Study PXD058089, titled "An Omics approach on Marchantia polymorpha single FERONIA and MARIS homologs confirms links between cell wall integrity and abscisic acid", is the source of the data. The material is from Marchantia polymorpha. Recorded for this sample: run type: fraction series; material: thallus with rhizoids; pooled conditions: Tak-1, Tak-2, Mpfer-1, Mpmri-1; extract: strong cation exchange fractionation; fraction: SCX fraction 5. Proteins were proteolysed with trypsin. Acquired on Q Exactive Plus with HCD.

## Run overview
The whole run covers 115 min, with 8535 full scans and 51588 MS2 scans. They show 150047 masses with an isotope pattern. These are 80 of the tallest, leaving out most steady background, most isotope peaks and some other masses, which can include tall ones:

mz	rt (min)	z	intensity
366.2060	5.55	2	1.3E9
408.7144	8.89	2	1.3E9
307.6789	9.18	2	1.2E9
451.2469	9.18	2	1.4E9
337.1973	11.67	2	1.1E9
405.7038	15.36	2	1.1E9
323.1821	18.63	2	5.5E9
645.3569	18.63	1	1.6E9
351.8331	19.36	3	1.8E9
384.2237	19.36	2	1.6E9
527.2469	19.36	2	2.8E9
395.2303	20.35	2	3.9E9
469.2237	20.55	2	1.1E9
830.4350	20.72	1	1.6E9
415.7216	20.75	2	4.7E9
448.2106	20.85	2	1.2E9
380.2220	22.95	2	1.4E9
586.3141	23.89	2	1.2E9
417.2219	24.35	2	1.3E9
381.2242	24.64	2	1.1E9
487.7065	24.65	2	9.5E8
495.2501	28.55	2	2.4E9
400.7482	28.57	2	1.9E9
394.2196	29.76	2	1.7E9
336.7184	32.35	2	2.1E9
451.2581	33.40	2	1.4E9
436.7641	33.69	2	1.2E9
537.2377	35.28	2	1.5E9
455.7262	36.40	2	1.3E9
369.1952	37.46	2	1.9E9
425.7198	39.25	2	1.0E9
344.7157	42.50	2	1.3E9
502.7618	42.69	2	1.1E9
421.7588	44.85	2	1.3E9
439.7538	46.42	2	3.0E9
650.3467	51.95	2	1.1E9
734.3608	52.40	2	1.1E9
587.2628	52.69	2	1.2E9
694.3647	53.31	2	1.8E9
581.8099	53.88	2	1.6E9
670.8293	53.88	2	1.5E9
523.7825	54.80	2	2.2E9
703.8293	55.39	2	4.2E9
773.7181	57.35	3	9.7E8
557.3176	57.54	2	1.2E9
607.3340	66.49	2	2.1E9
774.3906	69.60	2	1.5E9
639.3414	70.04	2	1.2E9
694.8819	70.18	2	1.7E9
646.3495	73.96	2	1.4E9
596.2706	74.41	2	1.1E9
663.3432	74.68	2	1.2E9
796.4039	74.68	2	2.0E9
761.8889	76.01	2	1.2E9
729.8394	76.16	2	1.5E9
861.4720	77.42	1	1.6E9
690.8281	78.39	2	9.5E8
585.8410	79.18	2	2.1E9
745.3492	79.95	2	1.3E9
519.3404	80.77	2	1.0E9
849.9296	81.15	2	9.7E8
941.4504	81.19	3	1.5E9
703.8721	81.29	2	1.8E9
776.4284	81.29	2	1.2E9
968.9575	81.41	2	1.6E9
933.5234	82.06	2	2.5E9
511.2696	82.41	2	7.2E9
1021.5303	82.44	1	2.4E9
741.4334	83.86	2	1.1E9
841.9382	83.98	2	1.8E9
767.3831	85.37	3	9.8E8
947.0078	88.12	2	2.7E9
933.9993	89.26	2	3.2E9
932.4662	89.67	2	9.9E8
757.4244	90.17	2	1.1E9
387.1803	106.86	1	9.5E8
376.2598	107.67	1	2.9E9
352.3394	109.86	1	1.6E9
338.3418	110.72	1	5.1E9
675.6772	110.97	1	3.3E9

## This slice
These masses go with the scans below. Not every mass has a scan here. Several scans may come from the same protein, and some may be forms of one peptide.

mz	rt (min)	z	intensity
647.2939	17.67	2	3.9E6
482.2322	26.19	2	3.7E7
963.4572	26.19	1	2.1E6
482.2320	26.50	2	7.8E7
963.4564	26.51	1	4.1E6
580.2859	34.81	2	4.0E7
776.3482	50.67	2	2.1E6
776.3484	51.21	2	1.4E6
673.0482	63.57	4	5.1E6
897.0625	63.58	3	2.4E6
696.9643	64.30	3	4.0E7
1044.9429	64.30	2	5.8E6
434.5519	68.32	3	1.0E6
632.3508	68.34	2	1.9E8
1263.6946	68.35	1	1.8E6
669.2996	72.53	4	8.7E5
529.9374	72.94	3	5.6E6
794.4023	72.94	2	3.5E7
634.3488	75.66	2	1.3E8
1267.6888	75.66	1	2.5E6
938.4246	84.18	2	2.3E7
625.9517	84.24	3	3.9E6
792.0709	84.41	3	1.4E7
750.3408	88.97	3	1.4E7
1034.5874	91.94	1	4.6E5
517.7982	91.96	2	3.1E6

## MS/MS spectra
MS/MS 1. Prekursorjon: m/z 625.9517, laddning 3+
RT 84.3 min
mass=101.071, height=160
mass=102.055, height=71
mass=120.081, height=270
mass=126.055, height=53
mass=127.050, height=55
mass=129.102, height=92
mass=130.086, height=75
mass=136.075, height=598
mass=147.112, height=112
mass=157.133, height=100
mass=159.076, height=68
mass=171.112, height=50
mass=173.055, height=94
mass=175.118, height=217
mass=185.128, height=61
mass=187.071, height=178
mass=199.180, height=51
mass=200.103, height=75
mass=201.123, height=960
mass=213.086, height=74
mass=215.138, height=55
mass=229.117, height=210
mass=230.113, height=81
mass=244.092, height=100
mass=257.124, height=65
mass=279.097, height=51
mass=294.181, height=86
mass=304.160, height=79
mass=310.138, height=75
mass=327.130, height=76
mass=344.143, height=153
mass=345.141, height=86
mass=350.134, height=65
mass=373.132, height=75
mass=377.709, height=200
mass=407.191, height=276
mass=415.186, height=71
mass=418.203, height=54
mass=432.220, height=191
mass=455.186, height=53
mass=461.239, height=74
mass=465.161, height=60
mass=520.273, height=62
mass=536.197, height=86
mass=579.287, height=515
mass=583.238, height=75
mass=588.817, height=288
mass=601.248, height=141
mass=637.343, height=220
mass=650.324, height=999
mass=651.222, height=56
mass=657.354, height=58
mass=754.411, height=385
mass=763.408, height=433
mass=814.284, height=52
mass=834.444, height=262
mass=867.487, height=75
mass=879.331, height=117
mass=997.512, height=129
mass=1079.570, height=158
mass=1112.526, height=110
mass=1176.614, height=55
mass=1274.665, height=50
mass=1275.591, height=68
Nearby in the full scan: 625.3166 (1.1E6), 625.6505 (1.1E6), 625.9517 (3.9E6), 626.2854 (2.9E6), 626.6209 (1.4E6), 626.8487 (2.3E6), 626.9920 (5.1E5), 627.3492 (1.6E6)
Proposed sequence: DIDAGEYDYAIAFQER
Probability correct: 0.99
Assignments: 101.071 Imm-Q, 102.055 Imm-E, 120.081 Imm-F, 136.075 Imm-Y, 157.133 internal AI-CO, 159.076 internal DA-CO, 175.118 y1, 185.128 internal AI, 187.071 internal DA, 201.123 a2, 229.117 b2, 244.092 internal DAG, 279.097 internal YD, 304.160 y2, 344.143 b3, 350.134 internal GEY, 373.132 internal DAGE, 415.186 b4, 432.220 y3, 465.161 internal GEYD, 579.287 y4, 583.238 b6-H2O, 601.248 b6, 650.324 y5, 763.408 y6, 834.444 y7, 879.331 b8, 997.512 y8, 1112.526 y9, 1275.591 y10

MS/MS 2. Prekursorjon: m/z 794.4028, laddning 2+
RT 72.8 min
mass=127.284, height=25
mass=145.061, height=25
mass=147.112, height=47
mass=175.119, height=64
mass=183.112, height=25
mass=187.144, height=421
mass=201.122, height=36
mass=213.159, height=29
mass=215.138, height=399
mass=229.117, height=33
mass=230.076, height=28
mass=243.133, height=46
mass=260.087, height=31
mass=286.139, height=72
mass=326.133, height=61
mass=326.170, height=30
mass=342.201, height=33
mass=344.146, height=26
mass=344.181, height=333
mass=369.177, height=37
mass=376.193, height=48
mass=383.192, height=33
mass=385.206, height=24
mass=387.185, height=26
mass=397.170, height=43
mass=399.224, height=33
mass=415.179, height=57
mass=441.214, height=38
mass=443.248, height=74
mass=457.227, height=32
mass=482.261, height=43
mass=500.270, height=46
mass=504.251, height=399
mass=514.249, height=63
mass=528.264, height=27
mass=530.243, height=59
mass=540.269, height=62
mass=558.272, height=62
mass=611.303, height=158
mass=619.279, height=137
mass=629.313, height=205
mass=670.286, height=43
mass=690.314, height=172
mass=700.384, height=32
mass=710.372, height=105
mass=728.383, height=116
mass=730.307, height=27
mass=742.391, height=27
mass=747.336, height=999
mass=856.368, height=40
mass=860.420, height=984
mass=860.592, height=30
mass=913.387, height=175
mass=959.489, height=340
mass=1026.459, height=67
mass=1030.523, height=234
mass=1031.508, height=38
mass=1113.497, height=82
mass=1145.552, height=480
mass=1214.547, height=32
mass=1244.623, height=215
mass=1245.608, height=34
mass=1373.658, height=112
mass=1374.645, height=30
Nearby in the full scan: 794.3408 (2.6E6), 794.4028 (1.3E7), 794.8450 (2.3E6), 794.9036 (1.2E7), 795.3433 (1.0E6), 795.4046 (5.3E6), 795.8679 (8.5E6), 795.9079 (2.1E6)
Proposed sequence: TLEVDAVIGADGANSR
Probability correct: 0.99
Assignments: 175.119 y1, 187.144 a2, 201.122 internal EV-CO, 213.159 internal VI, 215.138 b2, 229.117 internal EV, 243.133 internal LE, 286.139 internal VDA, 326.133 internal EVD-H2O, 326.170 b3-H2O, 342.201 internal LEV, 344.146 internal EVD, 344.181 b3, 376.193 y3, 385.206 internal VDAV, 399.224 internal DAVI, 415.179 internal EVDA, 443.248 b4, 457.227 internal LEVD, 504.251 y5, 540.269 b5-H2O, 558.272 b5, 611.303 b6-H2O, 619.279 y6, 629.313 b6, 690.314 y7, 700.384 a7, 710.372 b7-H2O, 728.383 b7, 730.307 y8-NH3, 747.336 y8, 860.420 y9, 959.489 y10, 1030.523 y11, 1145.552 y12, 1244.623 y13, 1373.658 y14

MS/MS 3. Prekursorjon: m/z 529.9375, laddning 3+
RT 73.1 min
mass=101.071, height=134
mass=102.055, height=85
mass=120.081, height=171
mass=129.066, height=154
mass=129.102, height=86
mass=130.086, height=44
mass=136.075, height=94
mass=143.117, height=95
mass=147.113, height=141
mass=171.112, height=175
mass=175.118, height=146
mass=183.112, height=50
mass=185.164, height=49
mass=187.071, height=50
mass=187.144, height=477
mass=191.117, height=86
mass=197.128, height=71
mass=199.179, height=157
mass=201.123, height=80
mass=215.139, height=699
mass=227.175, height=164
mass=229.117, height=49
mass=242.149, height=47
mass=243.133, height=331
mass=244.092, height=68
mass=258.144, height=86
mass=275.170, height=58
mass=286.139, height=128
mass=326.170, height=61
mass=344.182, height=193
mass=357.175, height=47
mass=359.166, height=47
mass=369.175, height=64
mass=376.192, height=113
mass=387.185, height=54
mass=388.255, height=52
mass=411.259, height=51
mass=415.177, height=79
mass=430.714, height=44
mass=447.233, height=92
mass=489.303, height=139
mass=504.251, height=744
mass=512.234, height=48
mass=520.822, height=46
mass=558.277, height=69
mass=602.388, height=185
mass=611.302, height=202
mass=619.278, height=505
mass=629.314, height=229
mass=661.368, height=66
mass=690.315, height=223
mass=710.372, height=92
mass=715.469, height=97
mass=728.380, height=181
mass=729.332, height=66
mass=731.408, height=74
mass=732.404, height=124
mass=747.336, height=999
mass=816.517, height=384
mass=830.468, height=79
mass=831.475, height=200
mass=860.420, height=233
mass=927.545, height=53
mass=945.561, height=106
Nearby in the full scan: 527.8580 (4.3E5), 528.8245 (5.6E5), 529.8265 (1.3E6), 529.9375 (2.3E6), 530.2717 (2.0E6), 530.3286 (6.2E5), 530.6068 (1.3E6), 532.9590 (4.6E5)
The same neutral mass as scan 2, at another charge and at about the same time. The peaks in common include scan 2's b7, y1, y3, y5, y6, y7, y8 and y9.
Proposed sequence: TLEVDAVIGADGANSR
Probability correct: 0.99
Assignments: 101.071 internal GA-CO, 102.055 Imm-E, 129.066 internal GA, 143.117 internal AV-CO, 171.112 internal AV, 175.118 y1, 187.071 internal DA, 187.144 a2, 197.128 b2-H2O, 201.123 internal EV-CO, 215.139 b2, 229.117 internal EV, 242.149 internal IGA, 244.092 internal GAD, 286.139 internal VDA, 326.170 b3-H2O, 344.182 b3, 357.175 internal IGAD, 359.166 y3-NH3, 376.192 y3, 430.714 y9^2, 447.233 y4, 504.251 y5, 558.277 b5, 611.302 b6-H2O, 619.278 y6, 629.314 b6, 690.315 y7, 710.372 b7-H2O, 728.380 b7, 729.332 y8-H2O, 747.336 y8, 860.420 y9
Probably mixed in: LETLLTLQK (2+), giving 147.113 y1, 243.133 b2, 275.170 y2, 388.255 y3, 489.303 y4, 602.388 y5, 715.469 y6, 816.517 y7, 945.561 y8

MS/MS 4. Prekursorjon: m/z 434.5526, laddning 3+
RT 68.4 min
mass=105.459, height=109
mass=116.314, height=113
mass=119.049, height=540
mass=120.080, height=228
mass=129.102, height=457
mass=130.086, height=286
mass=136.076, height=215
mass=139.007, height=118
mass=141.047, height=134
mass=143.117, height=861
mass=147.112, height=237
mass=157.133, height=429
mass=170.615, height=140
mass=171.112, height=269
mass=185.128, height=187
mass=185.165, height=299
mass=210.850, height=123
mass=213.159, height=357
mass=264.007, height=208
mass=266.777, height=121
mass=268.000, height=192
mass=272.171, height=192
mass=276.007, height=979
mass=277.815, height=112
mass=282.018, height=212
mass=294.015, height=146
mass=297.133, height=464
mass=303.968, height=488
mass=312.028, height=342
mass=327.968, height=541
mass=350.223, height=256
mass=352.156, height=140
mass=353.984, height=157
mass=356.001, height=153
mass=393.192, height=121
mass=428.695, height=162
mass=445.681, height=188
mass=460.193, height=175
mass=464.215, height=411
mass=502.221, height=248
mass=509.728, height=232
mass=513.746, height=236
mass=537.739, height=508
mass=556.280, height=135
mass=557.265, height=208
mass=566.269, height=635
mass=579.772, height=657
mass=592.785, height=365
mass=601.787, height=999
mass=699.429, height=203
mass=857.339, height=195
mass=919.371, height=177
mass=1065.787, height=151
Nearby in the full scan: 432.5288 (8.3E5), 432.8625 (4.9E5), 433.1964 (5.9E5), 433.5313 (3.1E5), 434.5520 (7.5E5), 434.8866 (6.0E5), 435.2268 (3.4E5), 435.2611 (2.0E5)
Proposed sequence: VALVGDAAGYVTK plus a calcium ion in place of two protons (+37.947 Da), site not determined
Probability correct: 0.40
Competing matches: anything else [0.60]
Assignments: 129.102 y1-H2O, 130.086 y1-NH3, 136.076 Imm-Y, 143.117 a2, 147.112 y1, 171.112 b2, 460.193 y9^2, 509.728 y10^2, 557.265 y11-H2O^2, 566.269 y11^2, 592.785 y12-H2O^2, 601.787 y12^2, 919.371 y9

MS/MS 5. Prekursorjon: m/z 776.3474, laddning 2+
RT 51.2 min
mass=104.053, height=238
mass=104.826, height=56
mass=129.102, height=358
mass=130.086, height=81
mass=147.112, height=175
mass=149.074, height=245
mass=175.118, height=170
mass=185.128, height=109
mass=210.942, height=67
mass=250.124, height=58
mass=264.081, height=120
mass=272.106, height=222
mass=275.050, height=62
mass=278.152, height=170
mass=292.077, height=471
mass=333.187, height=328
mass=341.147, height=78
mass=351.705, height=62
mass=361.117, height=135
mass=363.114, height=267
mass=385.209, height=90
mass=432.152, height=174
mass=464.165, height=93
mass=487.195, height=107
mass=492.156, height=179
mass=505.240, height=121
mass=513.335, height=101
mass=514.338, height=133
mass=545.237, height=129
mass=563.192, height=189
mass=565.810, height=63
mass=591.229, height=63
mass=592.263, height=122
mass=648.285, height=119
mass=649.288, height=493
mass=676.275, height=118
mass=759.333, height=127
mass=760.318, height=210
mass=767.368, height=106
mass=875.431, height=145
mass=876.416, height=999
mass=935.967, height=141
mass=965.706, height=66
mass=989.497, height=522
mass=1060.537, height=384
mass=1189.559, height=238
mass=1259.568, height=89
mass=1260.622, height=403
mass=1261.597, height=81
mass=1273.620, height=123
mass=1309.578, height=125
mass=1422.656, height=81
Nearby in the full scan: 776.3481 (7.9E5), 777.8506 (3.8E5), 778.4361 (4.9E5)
Proposed sequence: MC[Carbamidomethyl]AEAIVQGSGN[Deamidated]GTR
Probability correct: 0.98
Assignments: 104.053 Imm-M, 175.118 y1, 185.128 internal AI, 264.081 a2, 292.077 b2, 333.187 y3, 361.117 internal C[Carbamidomethyl]AE, 363.114 b3, 385.209 internal AEAI, 432.152 internal C[Carbamidomethyl]AEA, 464.165 a4, 492.156 b4, 505.240 y5, 563.192 b5, 592.263 y6, 648.285 a6, 649.288 y7, 676.275 b6, 759.333 y8-H2O, 760.318 y8-NH3, 876.416 y9, 989.497 y10, 1060.537 y11, 1260.622 y13

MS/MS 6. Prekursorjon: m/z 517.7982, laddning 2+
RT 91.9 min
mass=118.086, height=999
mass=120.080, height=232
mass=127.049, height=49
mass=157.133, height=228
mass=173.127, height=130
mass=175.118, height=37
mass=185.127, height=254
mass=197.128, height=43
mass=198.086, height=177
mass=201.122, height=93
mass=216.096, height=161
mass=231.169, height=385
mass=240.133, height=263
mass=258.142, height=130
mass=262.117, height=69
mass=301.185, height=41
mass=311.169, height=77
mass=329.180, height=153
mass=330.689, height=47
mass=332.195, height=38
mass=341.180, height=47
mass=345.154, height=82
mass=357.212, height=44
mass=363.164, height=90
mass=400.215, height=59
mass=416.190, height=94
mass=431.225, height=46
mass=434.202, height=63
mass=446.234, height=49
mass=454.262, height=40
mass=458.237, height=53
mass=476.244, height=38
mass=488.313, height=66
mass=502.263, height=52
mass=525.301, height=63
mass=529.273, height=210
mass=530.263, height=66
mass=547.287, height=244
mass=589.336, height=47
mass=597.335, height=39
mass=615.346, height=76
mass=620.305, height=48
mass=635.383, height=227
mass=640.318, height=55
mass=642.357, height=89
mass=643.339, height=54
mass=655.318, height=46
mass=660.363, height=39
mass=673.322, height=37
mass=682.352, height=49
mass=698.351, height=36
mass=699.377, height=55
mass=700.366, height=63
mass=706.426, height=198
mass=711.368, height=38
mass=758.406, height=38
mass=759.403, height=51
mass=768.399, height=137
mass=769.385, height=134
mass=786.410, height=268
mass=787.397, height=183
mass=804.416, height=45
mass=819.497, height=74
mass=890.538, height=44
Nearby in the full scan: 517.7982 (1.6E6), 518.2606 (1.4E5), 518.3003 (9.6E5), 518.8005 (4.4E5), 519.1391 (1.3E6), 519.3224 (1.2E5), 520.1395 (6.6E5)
Proposed sequence: LAFNTIGSLV
Probability correct: 0.99
Assignments: 118.086 y1, 120.080 Imm-F, 157.133 a2, 173.127 internal SL-CO, 185.127 b2, 198.086 internal NT-H2O, 201.122 internal SL, 216.096 internal NT, 231.169 y2, 240.133 internal IGS-H2O, 258.142 internal IGS, 262.117 internal FN, 311.169 internal NTI-H2O, 329.180 internal NTI, 332.195 b3, 345.154 internal FNT-H2O, 357.212 y4-H2O, 363.164 internal FNT, 434.202 internal AFNT, 446.234 b4, 476.244 internal FNTI, 488.313 y5, 529.273 b5-H2O, 530.263 b5-NH3, 547.287 b5, 642.357 b6-H2O, 643.339 b6-NH3, 660.363 b6, 699.377 b7-H2O, 700.366 b7-NH3, 786.410 b8-H2O, 787.397 b8-NH3, 804.416 b8

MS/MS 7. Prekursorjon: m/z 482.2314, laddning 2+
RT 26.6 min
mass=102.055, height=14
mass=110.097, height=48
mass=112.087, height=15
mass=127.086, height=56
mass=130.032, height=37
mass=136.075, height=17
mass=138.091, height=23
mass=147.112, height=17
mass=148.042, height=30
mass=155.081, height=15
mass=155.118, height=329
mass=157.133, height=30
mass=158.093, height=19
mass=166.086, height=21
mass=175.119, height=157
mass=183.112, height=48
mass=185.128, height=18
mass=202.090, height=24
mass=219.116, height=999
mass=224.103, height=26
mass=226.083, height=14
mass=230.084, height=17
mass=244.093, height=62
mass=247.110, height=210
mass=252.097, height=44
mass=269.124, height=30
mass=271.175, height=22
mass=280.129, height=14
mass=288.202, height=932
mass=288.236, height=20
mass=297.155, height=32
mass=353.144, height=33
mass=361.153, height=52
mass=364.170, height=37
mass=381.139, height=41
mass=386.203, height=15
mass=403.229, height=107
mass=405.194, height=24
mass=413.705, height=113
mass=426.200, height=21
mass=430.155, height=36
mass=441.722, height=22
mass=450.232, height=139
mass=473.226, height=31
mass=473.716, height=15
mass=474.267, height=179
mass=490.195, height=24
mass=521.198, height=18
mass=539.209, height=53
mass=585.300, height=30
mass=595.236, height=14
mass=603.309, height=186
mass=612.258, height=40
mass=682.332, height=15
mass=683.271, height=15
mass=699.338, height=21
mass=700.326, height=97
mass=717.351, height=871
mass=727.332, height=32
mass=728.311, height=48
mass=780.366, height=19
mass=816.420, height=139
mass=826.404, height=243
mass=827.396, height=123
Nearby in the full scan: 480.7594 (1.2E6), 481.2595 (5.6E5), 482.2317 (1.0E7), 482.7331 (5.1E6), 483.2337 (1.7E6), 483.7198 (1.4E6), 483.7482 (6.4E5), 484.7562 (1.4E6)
Proposed sequence: M[Oxidation]VNEADLR
Probability correct: 0.99
Assignments: 102.055 Imm-E, 112.087 Imm-R-NH3, 158.093 y1-NH3, 175.119 y1, 183.112 b2-CH4SO, 219.116 a2, 226.083 internal NE-H2O, 244.093 internal NE, 247.110 b2, 271.175 y2-NH3, 288.202 y2, 297.155 b3-CH4SO, 361.153 b3, 386.203 y3-NH3, 403.229 y3, 426.200 b4-CH4SO, 430.155 internal NEAD, 450.232 precursor-CH4SO^2, 473.226 precursor-H2O^2, 473.716 precursor-NH3^2, 474.267 y4, 490.195 b4, 585.300 y5-H2O, 603.309 y5, 612.258 b6-CH4SO, 699.338 y6-H2O, 700.326 y6-NH3, 717.351 y6, 816.420 y7

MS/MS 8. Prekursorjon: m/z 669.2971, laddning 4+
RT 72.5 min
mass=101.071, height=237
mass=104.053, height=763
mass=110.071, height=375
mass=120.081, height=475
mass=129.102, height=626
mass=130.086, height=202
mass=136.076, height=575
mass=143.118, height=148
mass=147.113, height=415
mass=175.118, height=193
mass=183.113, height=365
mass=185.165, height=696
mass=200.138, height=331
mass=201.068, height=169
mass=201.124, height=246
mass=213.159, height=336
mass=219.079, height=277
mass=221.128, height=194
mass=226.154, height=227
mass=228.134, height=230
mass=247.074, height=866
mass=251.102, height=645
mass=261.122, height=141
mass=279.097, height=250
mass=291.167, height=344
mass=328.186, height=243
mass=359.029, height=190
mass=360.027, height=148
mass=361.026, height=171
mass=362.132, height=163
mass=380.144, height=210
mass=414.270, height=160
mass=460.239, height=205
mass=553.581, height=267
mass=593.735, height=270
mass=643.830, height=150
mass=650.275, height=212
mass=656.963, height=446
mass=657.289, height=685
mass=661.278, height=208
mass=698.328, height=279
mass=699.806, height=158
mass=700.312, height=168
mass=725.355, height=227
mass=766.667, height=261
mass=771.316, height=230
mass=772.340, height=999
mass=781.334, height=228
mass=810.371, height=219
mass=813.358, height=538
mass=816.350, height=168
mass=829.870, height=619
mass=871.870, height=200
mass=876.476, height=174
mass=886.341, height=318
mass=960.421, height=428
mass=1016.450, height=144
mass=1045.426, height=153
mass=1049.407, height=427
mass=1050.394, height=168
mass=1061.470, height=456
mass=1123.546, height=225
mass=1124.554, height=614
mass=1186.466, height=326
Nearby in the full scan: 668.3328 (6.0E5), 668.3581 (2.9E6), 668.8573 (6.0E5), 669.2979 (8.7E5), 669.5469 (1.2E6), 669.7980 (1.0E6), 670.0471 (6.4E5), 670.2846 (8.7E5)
Proposed sequence: MDIPKDDNSPYVLHYN[Deamidated]DYSDGSK
Probability correct: 0.98
Assignments: 104.053 Imm-M, 110.071 Imm-H, 129.102 y1-H2O, 130.086 y1-NH3, 136.076 Imm-Y, 147.113 y1, 219.079 a2, 247.074 b2, 291.167 y3, 553.581 y14^3, 593.735 y10^2, 650.275 y11^2, 699.806 y12^2, 700.312 y12^2 isotope, 771.316 y7, 772.340 y20^3, 781.334 y13^2, 829.870 y14^2, 886.341 y8, 1045.426 y18^2, 1049.407 y9, 1186.466 y10

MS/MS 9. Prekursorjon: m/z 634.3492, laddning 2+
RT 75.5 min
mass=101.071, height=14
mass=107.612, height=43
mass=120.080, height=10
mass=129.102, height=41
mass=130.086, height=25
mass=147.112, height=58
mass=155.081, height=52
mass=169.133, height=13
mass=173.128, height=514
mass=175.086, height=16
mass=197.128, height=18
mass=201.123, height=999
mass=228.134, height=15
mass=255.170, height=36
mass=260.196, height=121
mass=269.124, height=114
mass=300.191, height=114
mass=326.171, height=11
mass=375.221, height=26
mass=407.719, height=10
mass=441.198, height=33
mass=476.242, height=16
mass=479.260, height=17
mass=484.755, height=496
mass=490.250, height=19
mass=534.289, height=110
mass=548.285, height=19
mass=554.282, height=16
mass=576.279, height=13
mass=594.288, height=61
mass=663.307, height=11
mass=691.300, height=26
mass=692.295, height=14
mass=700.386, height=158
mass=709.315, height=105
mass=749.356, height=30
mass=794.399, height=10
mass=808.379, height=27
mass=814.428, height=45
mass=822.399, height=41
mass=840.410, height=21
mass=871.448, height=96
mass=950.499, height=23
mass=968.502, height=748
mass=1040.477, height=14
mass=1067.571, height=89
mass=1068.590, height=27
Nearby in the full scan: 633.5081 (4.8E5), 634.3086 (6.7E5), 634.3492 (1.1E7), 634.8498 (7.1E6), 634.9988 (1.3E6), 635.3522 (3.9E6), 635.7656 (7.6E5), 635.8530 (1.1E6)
Proposed sequence: TVVPGNPLDDIK
Probability correct: 0.99
Assignments: 129.102 y1-H2O, 130.086 y1-NH3, 147.112 y1, 155.081 internal PG, 169.133 internal VP-CO, 173.128 a2, 197.128 internal VP, 201.123 b2, 260.196 y2, 269.124 internal PGN, 300.191 b3, 326.171 internal PLD, 375.221 y3, 407.719 y7^2, 441.198 internal PLDD, 476.242 y9-NH3^2, 479.260 internal PGNPL, 484.755 y9^2, 490.250 y4, 534.289 y10^2, 554.282 internal PLDDI, 594.288 internal PGNPLD, 700.386 y6, 814.428 y7, 871.448 y8, 950.499 y9-H2O, 968.502 y9, 1067.571 y10

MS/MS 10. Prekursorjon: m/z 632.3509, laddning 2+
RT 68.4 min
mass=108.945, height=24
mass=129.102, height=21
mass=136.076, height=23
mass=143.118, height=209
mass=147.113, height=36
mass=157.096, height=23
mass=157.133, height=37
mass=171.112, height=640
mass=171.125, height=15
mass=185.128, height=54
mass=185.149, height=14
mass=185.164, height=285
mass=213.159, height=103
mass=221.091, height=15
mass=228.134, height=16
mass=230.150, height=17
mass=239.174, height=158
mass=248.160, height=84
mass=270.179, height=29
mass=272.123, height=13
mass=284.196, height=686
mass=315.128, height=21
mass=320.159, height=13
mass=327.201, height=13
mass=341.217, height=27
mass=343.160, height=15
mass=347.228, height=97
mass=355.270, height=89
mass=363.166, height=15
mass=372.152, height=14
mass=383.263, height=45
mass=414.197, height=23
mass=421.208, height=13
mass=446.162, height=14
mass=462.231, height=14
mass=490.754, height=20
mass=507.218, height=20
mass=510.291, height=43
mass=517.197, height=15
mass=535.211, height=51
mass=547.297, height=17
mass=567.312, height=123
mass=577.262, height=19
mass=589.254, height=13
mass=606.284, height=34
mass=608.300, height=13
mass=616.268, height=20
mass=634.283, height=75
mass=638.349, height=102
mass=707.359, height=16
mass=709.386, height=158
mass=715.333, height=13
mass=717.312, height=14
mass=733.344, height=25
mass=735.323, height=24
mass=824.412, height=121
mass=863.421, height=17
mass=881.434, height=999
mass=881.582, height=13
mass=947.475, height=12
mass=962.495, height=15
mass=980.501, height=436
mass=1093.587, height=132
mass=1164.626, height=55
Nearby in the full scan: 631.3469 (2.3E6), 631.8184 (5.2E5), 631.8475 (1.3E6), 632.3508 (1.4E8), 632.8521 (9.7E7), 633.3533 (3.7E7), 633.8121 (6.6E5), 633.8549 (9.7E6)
Proposed sequence: VALVGDAAGYVTK
Probability correct: 0.99
Assignments: 129.102 y1-H2O, 136.076 Imm-Y, 143.118 a2, 147.113 y1, 157.096 internal VG, 157.133 internal AL-CO, 171.112 b2, 185.128 internal AL, 185.164 internal LV-CO, 213.159 internal LV, 221.091 internal GY, 230.150 y2-H2O, 248.160 y2, 270.179 internal LVG, 272.123 internal VGD, 284.196 b3, 315.128 internal GDAA, 320.159 internal GYV, 341.217 internal ALVG, 343.160 internal VGDA, 347.228 y3, 355.270 a4, 363.166 internal AAGY, 383.263 b4, 421.208 internal GYVT, 490.754 y10^2, 510.291 y4, 547.297 y11^2, 567.312 y5, 638.349 y6, 709.386 y7, 824.412 y8, 863.421 y9-H2O, 881.434 y9, 962.495 y10-H2O, 980.501 y10, 1093.587 y11, 1164.626 y12

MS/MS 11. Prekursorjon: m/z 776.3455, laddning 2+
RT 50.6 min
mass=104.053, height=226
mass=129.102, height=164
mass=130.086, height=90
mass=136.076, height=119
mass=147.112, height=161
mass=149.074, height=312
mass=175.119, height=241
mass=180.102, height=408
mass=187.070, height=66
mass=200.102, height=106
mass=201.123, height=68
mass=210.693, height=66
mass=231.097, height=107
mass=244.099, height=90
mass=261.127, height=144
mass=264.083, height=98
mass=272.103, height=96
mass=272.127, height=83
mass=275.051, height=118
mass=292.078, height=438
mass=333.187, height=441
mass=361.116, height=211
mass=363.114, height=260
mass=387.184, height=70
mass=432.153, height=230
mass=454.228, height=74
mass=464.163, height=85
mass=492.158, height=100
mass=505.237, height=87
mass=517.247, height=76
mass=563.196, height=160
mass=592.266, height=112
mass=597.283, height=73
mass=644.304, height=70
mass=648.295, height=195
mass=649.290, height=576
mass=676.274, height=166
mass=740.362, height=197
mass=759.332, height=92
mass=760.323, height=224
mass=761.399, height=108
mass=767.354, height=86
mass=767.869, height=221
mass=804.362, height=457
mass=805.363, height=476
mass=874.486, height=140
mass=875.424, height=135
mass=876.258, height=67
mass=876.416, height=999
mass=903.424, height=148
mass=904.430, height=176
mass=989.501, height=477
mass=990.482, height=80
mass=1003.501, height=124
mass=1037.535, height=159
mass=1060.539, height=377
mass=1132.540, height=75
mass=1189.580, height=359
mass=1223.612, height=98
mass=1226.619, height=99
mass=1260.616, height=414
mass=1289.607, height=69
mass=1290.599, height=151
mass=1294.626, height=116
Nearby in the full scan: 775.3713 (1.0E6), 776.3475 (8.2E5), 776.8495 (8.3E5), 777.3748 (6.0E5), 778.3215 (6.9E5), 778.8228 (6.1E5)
Same precursor as scan 5. The peaks in common include that scan's y3, y5, y6, y7, y9, y10, y11 and y13.
Proposed sequence: MC[Carbamidomethyl]AEAIVQGSGN[Deamidated]GTR
Probability correct: 0.98
Assignments: 104.053 Imm-M, 175.119 y1, 264.083 a2, 292.078 b2, 333.187 y3, 361.116 internal C[Carbamidomethyl]AE, 363.114 b3, 432.153 internal C[Carbamidomethyl]AEA, 464.163 a4, 492.158 b4, 505.237 y5, 563.196 b5, 592.266 y6, 649.290 y7, 676.274 b6, 759.332 y8-H2O, 760.323 y8-NH3, 876.416 y9, 989.501 y10, 1060.539 y11, 1189.580 y12, 1260.616 y13

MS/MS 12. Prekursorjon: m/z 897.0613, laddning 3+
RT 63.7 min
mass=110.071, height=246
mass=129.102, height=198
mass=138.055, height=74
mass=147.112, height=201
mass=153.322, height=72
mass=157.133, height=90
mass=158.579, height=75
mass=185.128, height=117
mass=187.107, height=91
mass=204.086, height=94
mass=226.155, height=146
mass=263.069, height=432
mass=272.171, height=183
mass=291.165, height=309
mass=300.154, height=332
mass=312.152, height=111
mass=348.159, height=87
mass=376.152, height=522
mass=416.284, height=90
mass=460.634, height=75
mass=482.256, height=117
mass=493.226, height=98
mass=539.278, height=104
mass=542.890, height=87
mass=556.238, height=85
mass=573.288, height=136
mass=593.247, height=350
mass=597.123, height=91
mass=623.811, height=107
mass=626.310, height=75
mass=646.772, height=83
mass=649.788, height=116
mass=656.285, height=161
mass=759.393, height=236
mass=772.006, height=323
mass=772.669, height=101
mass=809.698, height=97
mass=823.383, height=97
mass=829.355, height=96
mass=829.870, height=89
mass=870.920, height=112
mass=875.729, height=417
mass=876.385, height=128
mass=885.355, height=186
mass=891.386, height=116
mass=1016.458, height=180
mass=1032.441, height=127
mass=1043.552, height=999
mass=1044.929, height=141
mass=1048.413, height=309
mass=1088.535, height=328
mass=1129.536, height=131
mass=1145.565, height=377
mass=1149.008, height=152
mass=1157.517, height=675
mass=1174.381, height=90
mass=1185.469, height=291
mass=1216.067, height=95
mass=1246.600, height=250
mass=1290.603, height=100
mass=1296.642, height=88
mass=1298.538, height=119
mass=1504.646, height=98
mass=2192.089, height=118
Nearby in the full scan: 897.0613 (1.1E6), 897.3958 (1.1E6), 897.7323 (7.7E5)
Proposed sequence: M[Oxidation]DIPKDDNSPYVLHYNDYSDGSK
Probability correct: 0.99
Assignments: 110.071 Imm-H, 129.102 y1-H2O, 147.112 y1, 263.069 b2, 291.165 y3, 312.152 b3-CH4SO, 348.159 a3, 376.152 b3, 493.226 y5, 556.238 b10-H2O^2, 593.247 y10^2, 646.772 b11^2, 649.788 y11^2, 656.285 y6, 772.006 y20^3, 875.729 precursor-CH4SO^3, 885.355 y8, 891.386 precursor-NH3^3, 1032.441 b9, 1044.929 y18^2, 1048.413 y9, 1149.008 y20-NH3^2, 1157.517 y20^2, 1185.469 y10

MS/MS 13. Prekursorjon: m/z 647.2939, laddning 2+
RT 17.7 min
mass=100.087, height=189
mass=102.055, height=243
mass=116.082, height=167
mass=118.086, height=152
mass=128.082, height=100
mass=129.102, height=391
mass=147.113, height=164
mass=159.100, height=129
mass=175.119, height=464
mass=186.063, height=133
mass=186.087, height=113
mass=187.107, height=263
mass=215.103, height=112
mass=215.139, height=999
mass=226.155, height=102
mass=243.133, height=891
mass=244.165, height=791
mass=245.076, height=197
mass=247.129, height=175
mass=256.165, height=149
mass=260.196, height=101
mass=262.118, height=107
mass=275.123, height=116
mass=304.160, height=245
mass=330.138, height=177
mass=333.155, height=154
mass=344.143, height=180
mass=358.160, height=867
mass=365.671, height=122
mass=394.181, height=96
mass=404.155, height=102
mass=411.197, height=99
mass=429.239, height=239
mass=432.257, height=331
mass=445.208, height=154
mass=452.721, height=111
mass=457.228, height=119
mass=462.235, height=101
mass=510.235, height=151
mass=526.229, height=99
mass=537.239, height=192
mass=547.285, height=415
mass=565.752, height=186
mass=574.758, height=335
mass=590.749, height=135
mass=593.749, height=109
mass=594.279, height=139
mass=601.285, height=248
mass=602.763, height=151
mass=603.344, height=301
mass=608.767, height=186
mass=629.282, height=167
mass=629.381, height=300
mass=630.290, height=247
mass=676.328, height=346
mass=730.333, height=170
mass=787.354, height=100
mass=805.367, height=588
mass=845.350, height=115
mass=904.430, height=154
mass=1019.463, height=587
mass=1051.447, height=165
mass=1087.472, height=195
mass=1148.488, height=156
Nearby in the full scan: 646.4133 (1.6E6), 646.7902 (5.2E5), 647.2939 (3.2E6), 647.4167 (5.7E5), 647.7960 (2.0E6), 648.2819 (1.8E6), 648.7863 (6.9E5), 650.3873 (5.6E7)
Proposed sequence: unknown

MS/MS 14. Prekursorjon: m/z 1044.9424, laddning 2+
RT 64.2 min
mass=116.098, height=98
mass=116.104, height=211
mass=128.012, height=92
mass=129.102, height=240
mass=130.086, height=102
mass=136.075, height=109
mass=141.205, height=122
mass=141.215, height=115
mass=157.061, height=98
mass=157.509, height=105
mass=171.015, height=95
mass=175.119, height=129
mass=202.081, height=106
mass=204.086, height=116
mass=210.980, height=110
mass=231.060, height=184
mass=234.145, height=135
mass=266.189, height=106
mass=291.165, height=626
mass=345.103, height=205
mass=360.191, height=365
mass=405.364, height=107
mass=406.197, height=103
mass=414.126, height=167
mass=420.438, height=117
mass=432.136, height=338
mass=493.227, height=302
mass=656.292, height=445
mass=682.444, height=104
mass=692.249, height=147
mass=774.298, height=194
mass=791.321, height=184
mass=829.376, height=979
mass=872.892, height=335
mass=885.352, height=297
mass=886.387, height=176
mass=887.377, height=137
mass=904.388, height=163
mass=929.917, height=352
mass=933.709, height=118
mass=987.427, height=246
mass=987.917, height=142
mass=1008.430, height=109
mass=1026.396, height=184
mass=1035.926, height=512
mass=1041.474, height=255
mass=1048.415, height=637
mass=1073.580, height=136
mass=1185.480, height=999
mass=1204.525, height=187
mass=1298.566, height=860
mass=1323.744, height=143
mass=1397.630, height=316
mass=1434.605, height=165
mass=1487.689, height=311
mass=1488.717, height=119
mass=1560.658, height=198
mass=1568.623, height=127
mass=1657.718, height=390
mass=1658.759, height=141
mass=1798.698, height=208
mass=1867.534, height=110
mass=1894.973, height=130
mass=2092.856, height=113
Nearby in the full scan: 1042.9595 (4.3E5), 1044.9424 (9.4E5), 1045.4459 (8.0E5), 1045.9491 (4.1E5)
Relative to scan 12, this peptide measures about 600.29 Da lighter. Shared peaks include scan 12's y3, y5, y6, y8, y9 and y10.
Proposed sequence: DDNSPYVLHYNDYSDGSK
Probability correct: 0.99
Assignments: 129.102 y1-H2O, 130.086 y1-NH3, 136.075 Imm-Y, 202.081 internal NS, 231.060 b2, 234.145 y2, 291.165 y3, 345.103 b3, 360.191 internal PYV, 406.197 y4, 414.126 b4-H2O, 432.136 b4, 493.227 y5, 656.292 y6, 692.249 b6, 774.298 b7-NH3, 791.321 b7, 829.376 y14^2, 872.892 y15^2, 885.352 y8, 886.387 b8-H2O, 887.377 b8-NH3, 904.388 b8, 929.917 y16^2, 987.427 y17^2, 1035.926 precursor-H2O^2, 1041.474 b9, 1048.415 y9, 1185.480 y10, 1204.525 b10, 1298.566 y11, 1397.630 y12, 1798.698 b15

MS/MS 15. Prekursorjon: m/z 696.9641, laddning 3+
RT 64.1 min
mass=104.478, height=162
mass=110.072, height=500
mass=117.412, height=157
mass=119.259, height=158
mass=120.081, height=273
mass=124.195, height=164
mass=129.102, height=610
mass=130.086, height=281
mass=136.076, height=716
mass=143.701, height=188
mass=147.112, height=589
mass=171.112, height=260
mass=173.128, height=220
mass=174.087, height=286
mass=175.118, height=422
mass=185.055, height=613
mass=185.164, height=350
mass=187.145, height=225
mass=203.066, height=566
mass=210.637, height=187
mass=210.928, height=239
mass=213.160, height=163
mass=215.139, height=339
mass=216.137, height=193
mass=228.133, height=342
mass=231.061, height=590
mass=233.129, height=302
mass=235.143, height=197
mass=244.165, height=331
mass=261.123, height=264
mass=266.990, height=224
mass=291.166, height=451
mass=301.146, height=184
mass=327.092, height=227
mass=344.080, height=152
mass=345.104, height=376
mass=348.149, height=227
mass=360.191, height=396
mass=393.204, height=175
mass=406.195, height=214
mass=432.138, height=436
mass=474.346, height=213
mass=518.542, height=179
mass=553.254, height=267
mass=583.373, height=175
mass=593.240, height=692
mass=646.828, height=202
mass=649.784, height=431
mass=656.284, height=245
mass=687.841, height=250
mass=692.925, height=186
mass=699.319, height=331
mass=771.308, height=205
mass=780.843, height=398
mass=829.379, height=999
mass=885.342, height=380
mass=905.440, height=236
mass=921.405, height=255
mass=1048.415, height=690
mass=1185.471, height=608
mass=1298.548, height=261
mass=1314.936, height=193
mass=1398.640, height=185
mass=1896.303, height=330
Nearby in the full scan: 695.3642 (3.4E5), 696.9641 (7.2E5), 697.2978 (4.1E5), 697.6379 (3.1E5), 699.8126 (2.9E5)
The same neutral mass as scan 14, in a different charge state and at about the same time. Recurring here: that scan's y3, y4, y6, y8, y9, y10, y11 and y14^2.
Proposed sequence: DDNSPYVLHYNDYSDGSK
Probability correct: 0.99
Assignments: 110.072 Imm-H, 129.102 y1-H2O, 130.086 y1-NH3, 136.076 Imm-Y, 147.112 y1, 185.164 internal VL-CO, 203.066 a2, 213.160 internal VL, 216.137 y2-H2O, 231.061 b2, 233.129 internal PY-CO, 261.123 internal PY, 291.166 y3, 327.092 b3-H2O, 345.104 b3, 360.191 internal PYV, 406.195 y4, 432.138 b4, 593.240 y10^2, 649.784 y11^2, 656.284 y6, 699.319 y12^2, 771.308 y7, 780.843 y13^2, 829.379 y14^2, 885.342 y8, 921.405 y16-NH3^2, 1048.415 y9, 1185.471 y10, 1298.548 y11

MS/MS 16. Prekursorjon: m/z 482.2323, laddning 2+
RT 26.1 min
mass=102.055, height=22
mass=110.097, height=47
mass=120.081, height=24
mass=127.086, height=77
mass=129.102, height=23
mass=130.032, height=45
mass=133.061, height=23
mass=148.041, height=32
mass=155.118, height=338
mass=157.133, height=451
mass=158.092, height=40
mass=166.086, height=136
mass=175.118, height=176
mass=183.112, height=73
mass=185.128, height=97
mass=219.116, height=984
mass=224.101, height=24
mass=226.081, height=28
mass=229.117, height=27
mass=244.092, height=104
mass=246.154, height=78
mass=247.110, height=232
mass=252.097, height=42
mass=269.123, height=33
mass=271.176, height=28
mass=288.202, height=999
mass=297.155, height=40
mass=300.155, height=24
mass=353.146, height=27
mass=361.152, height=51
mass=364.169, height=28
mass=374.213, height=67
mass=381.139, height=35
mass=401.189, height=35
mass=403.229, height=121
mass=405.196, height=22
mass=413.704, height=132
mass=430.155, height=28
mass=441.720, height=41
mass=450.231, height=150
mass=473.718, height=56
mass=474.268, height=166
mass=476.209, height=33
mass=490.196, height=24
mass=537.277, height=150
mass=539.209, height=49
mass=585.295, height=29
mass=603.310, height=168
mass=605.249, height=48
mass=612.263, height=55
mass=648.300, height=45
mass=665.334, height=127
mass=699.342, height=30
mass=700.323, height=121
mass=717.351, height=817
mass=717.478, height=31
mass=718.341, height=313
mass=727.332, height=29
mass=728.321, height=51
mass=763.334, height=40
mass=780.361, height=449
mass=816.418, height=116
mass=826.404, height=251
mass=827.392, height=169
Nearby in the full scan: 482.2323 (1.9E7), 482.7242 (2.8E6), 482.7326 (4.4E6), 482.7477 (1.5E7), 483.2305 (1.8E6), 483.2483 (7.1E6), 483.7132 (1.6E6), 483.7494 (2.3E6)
Same precursor as scan 7. Shared peaks include scan 7's b4, y1, y2, y3, y4, y5, y6 and y7.
Proposed sequence: M[Oxidation]VNEADLR
Probability correct: 0.99
Assignments: 102.055 Imm-E, 158.092 y1-NH3, 175.118 y1, 183.112 b2-CH4SO, 219.116 a2, 226.081 internal NE-H2O, 229.117 internal DL, 244.092 internal NE, 247.110 b2, 271.176 y2-NH3, 288.202 y2, 297.155 b3-CH4SO, 361.152 b3, 403.229 y3, 430.155 internal NEAD, 450.231 precursor-CH4SO^2, 473.718 precursor-NH3^2, 474.268 y4, 490.196 b4, 585.295 y5-H2O, 603.310 y5, 612.263 b6-CH4SO, 699.342 y6-H2O, 700.323 y6-NH3, 717.351 y6, 816.418 y7
Probably mixed in: AIDQYAQR (2+), giving 185.128 b2, 300.155 b3, 374.213 y3, 537.277 y4, 665.334 y5, 780.361 y6

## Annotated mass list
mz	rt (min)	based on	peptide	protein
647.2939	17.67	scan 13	unassigned	-
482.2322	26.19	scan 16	M[Oxidation]VNEADLR	Geranylgeranyl diphosphate reductase, chloroplastic (A0AAF6BBV5)
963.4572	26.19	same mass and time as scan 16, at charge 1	M[Oxidation]VNEADLR	Geranylgeranyl diphosphate reductase, chloroplastic (A0AAF6BBV5)
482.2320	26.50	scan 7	M[Oxidation]VNEADLR	Geranylgeranyl diphosphate reductase, chloroplastic (A0AAF6BBV5)
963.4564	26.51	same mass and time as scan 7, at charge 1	M[Oxidation]VNEADLR	Geranylgeranyl diphosphate reductase, chloroplastic (A0AAF6BBV5)
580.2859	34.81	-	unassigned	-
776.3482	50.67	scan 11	MC[Carbamidomethyl]AEAIVQGSGN[Deamidated]GTR	Geranylgeranyl diphosphate reductase, chloroplastic (A0AAF6BBV5)
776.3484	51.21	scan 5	MC[Carbamidomethyl]AEAIVQGSGN[Deamidated]GTR	Geranylgeranyl diphosphate reductase, chloroplastic (A0AAF6BBV5)
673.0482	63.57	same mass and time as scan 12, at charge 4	M[Oxidation]DIPKDDNSPYVLHYNDYSDGSK	Geranylgeranyl diphosphate reductase, chloroplastic (A0AAF6BBV5)
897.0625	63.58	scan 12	M[Oxidation]DIPKDDNSPYVLHYNDYSDGSK	Geranylgeranyl diphosphate reductase, chloroplastic (A0AAF6BBV5)
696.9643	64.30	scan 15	DDNSPYVLHYNDYSDGSK	Geranylgeranyl diphosphate reductase, chloroplastic (A0AAF6BBV5)
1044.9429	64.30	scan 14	DDNSPYVLHYNDYSDGSK	Geranylgeranyl diphosphate reductase, chloroplastic (A0AAF6BBV5)
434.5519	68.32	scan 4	VALVGDAAGYVTK + a calcium ion in place of two protons (+37.947 Da) (site open) (only a guess)	Geranylgeranyl diphosphate reductase, chloroplastic (A0AAF6BBV5), if the peptide is right
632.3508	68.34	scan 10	VALVGDAAGYVTK	Geranylgeranyl diphosphate reductase, chloroplastic (A0AAF6BBV5)
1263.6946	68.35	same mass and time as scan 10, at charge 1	VALVGDAAGYVTK	Geranylgeranyl diphosphate reductase, chloroplastic (A0AAF6BBV5)
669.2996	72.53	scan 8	MDIPKDDNSPYVLHYN[Deamidated]DYSDGSK	Geranylgeranyl diphosphate reductase, chloroplastic (A0AAF6BBV5)
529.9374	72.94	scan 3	TLEVDAVIGADGANSR	Geranylgeranyl diphosphate reductase, chloroplastic (A0AAF6BBV5)
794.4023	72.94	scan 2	TLEVDAVIGADGANSR	Geranylgeranyl diphosphate reductase, chloroplastic (A0AAF6BBV5)
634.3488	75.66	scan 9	TVVPGNPLDDIK	Geranylgeranyl diphosphate reductase, chloroplastic (A0AAF6BBV5)
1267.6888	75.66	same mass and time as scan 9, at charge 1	TVVPGNPLDDIK	Geranylgeranyl diphosphate reductase, chloroplastic (A0AAF6BBV5)
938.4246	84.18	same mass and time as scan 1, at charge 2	DIDAGEYDYAIAFQER	Geranylgeranyl diphosphate reductase, chloroplastic (A0AAF6BBV5)
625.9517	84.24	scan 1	DIDAGEYDYAIAFQER	Geranylgeranyl diphosphate reductase, chloroplastic (A0AAF6BBV5)
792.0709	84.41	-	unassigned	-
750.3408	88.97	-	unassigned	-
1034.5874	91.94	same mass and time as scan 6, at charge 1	LAFNTIGSLV	Geranylgeranyl diphosphate reductase, chloroplastic (A0AAF6BBV5)
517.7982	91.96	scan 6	LAFNTIGSLV	Geranylgeranyl diphosphate reductase, chloroplastic (A0AAF6BBV5)

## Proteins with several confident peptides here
- Scans 1, 2, 3, 5, 6, 7, 8, 9, 10, 11, 12, 14, 15 and 16: 9 peptides of Geranylgeranyl diphosphate reductase, chloroplastic (Mp_4g20130, A0AAF6BBV5). These scans cover residues 234-256, 262-277, 281-296, 388-400, 415-437 and 492-513 of its 527 residues. Scan 4 may belong here too.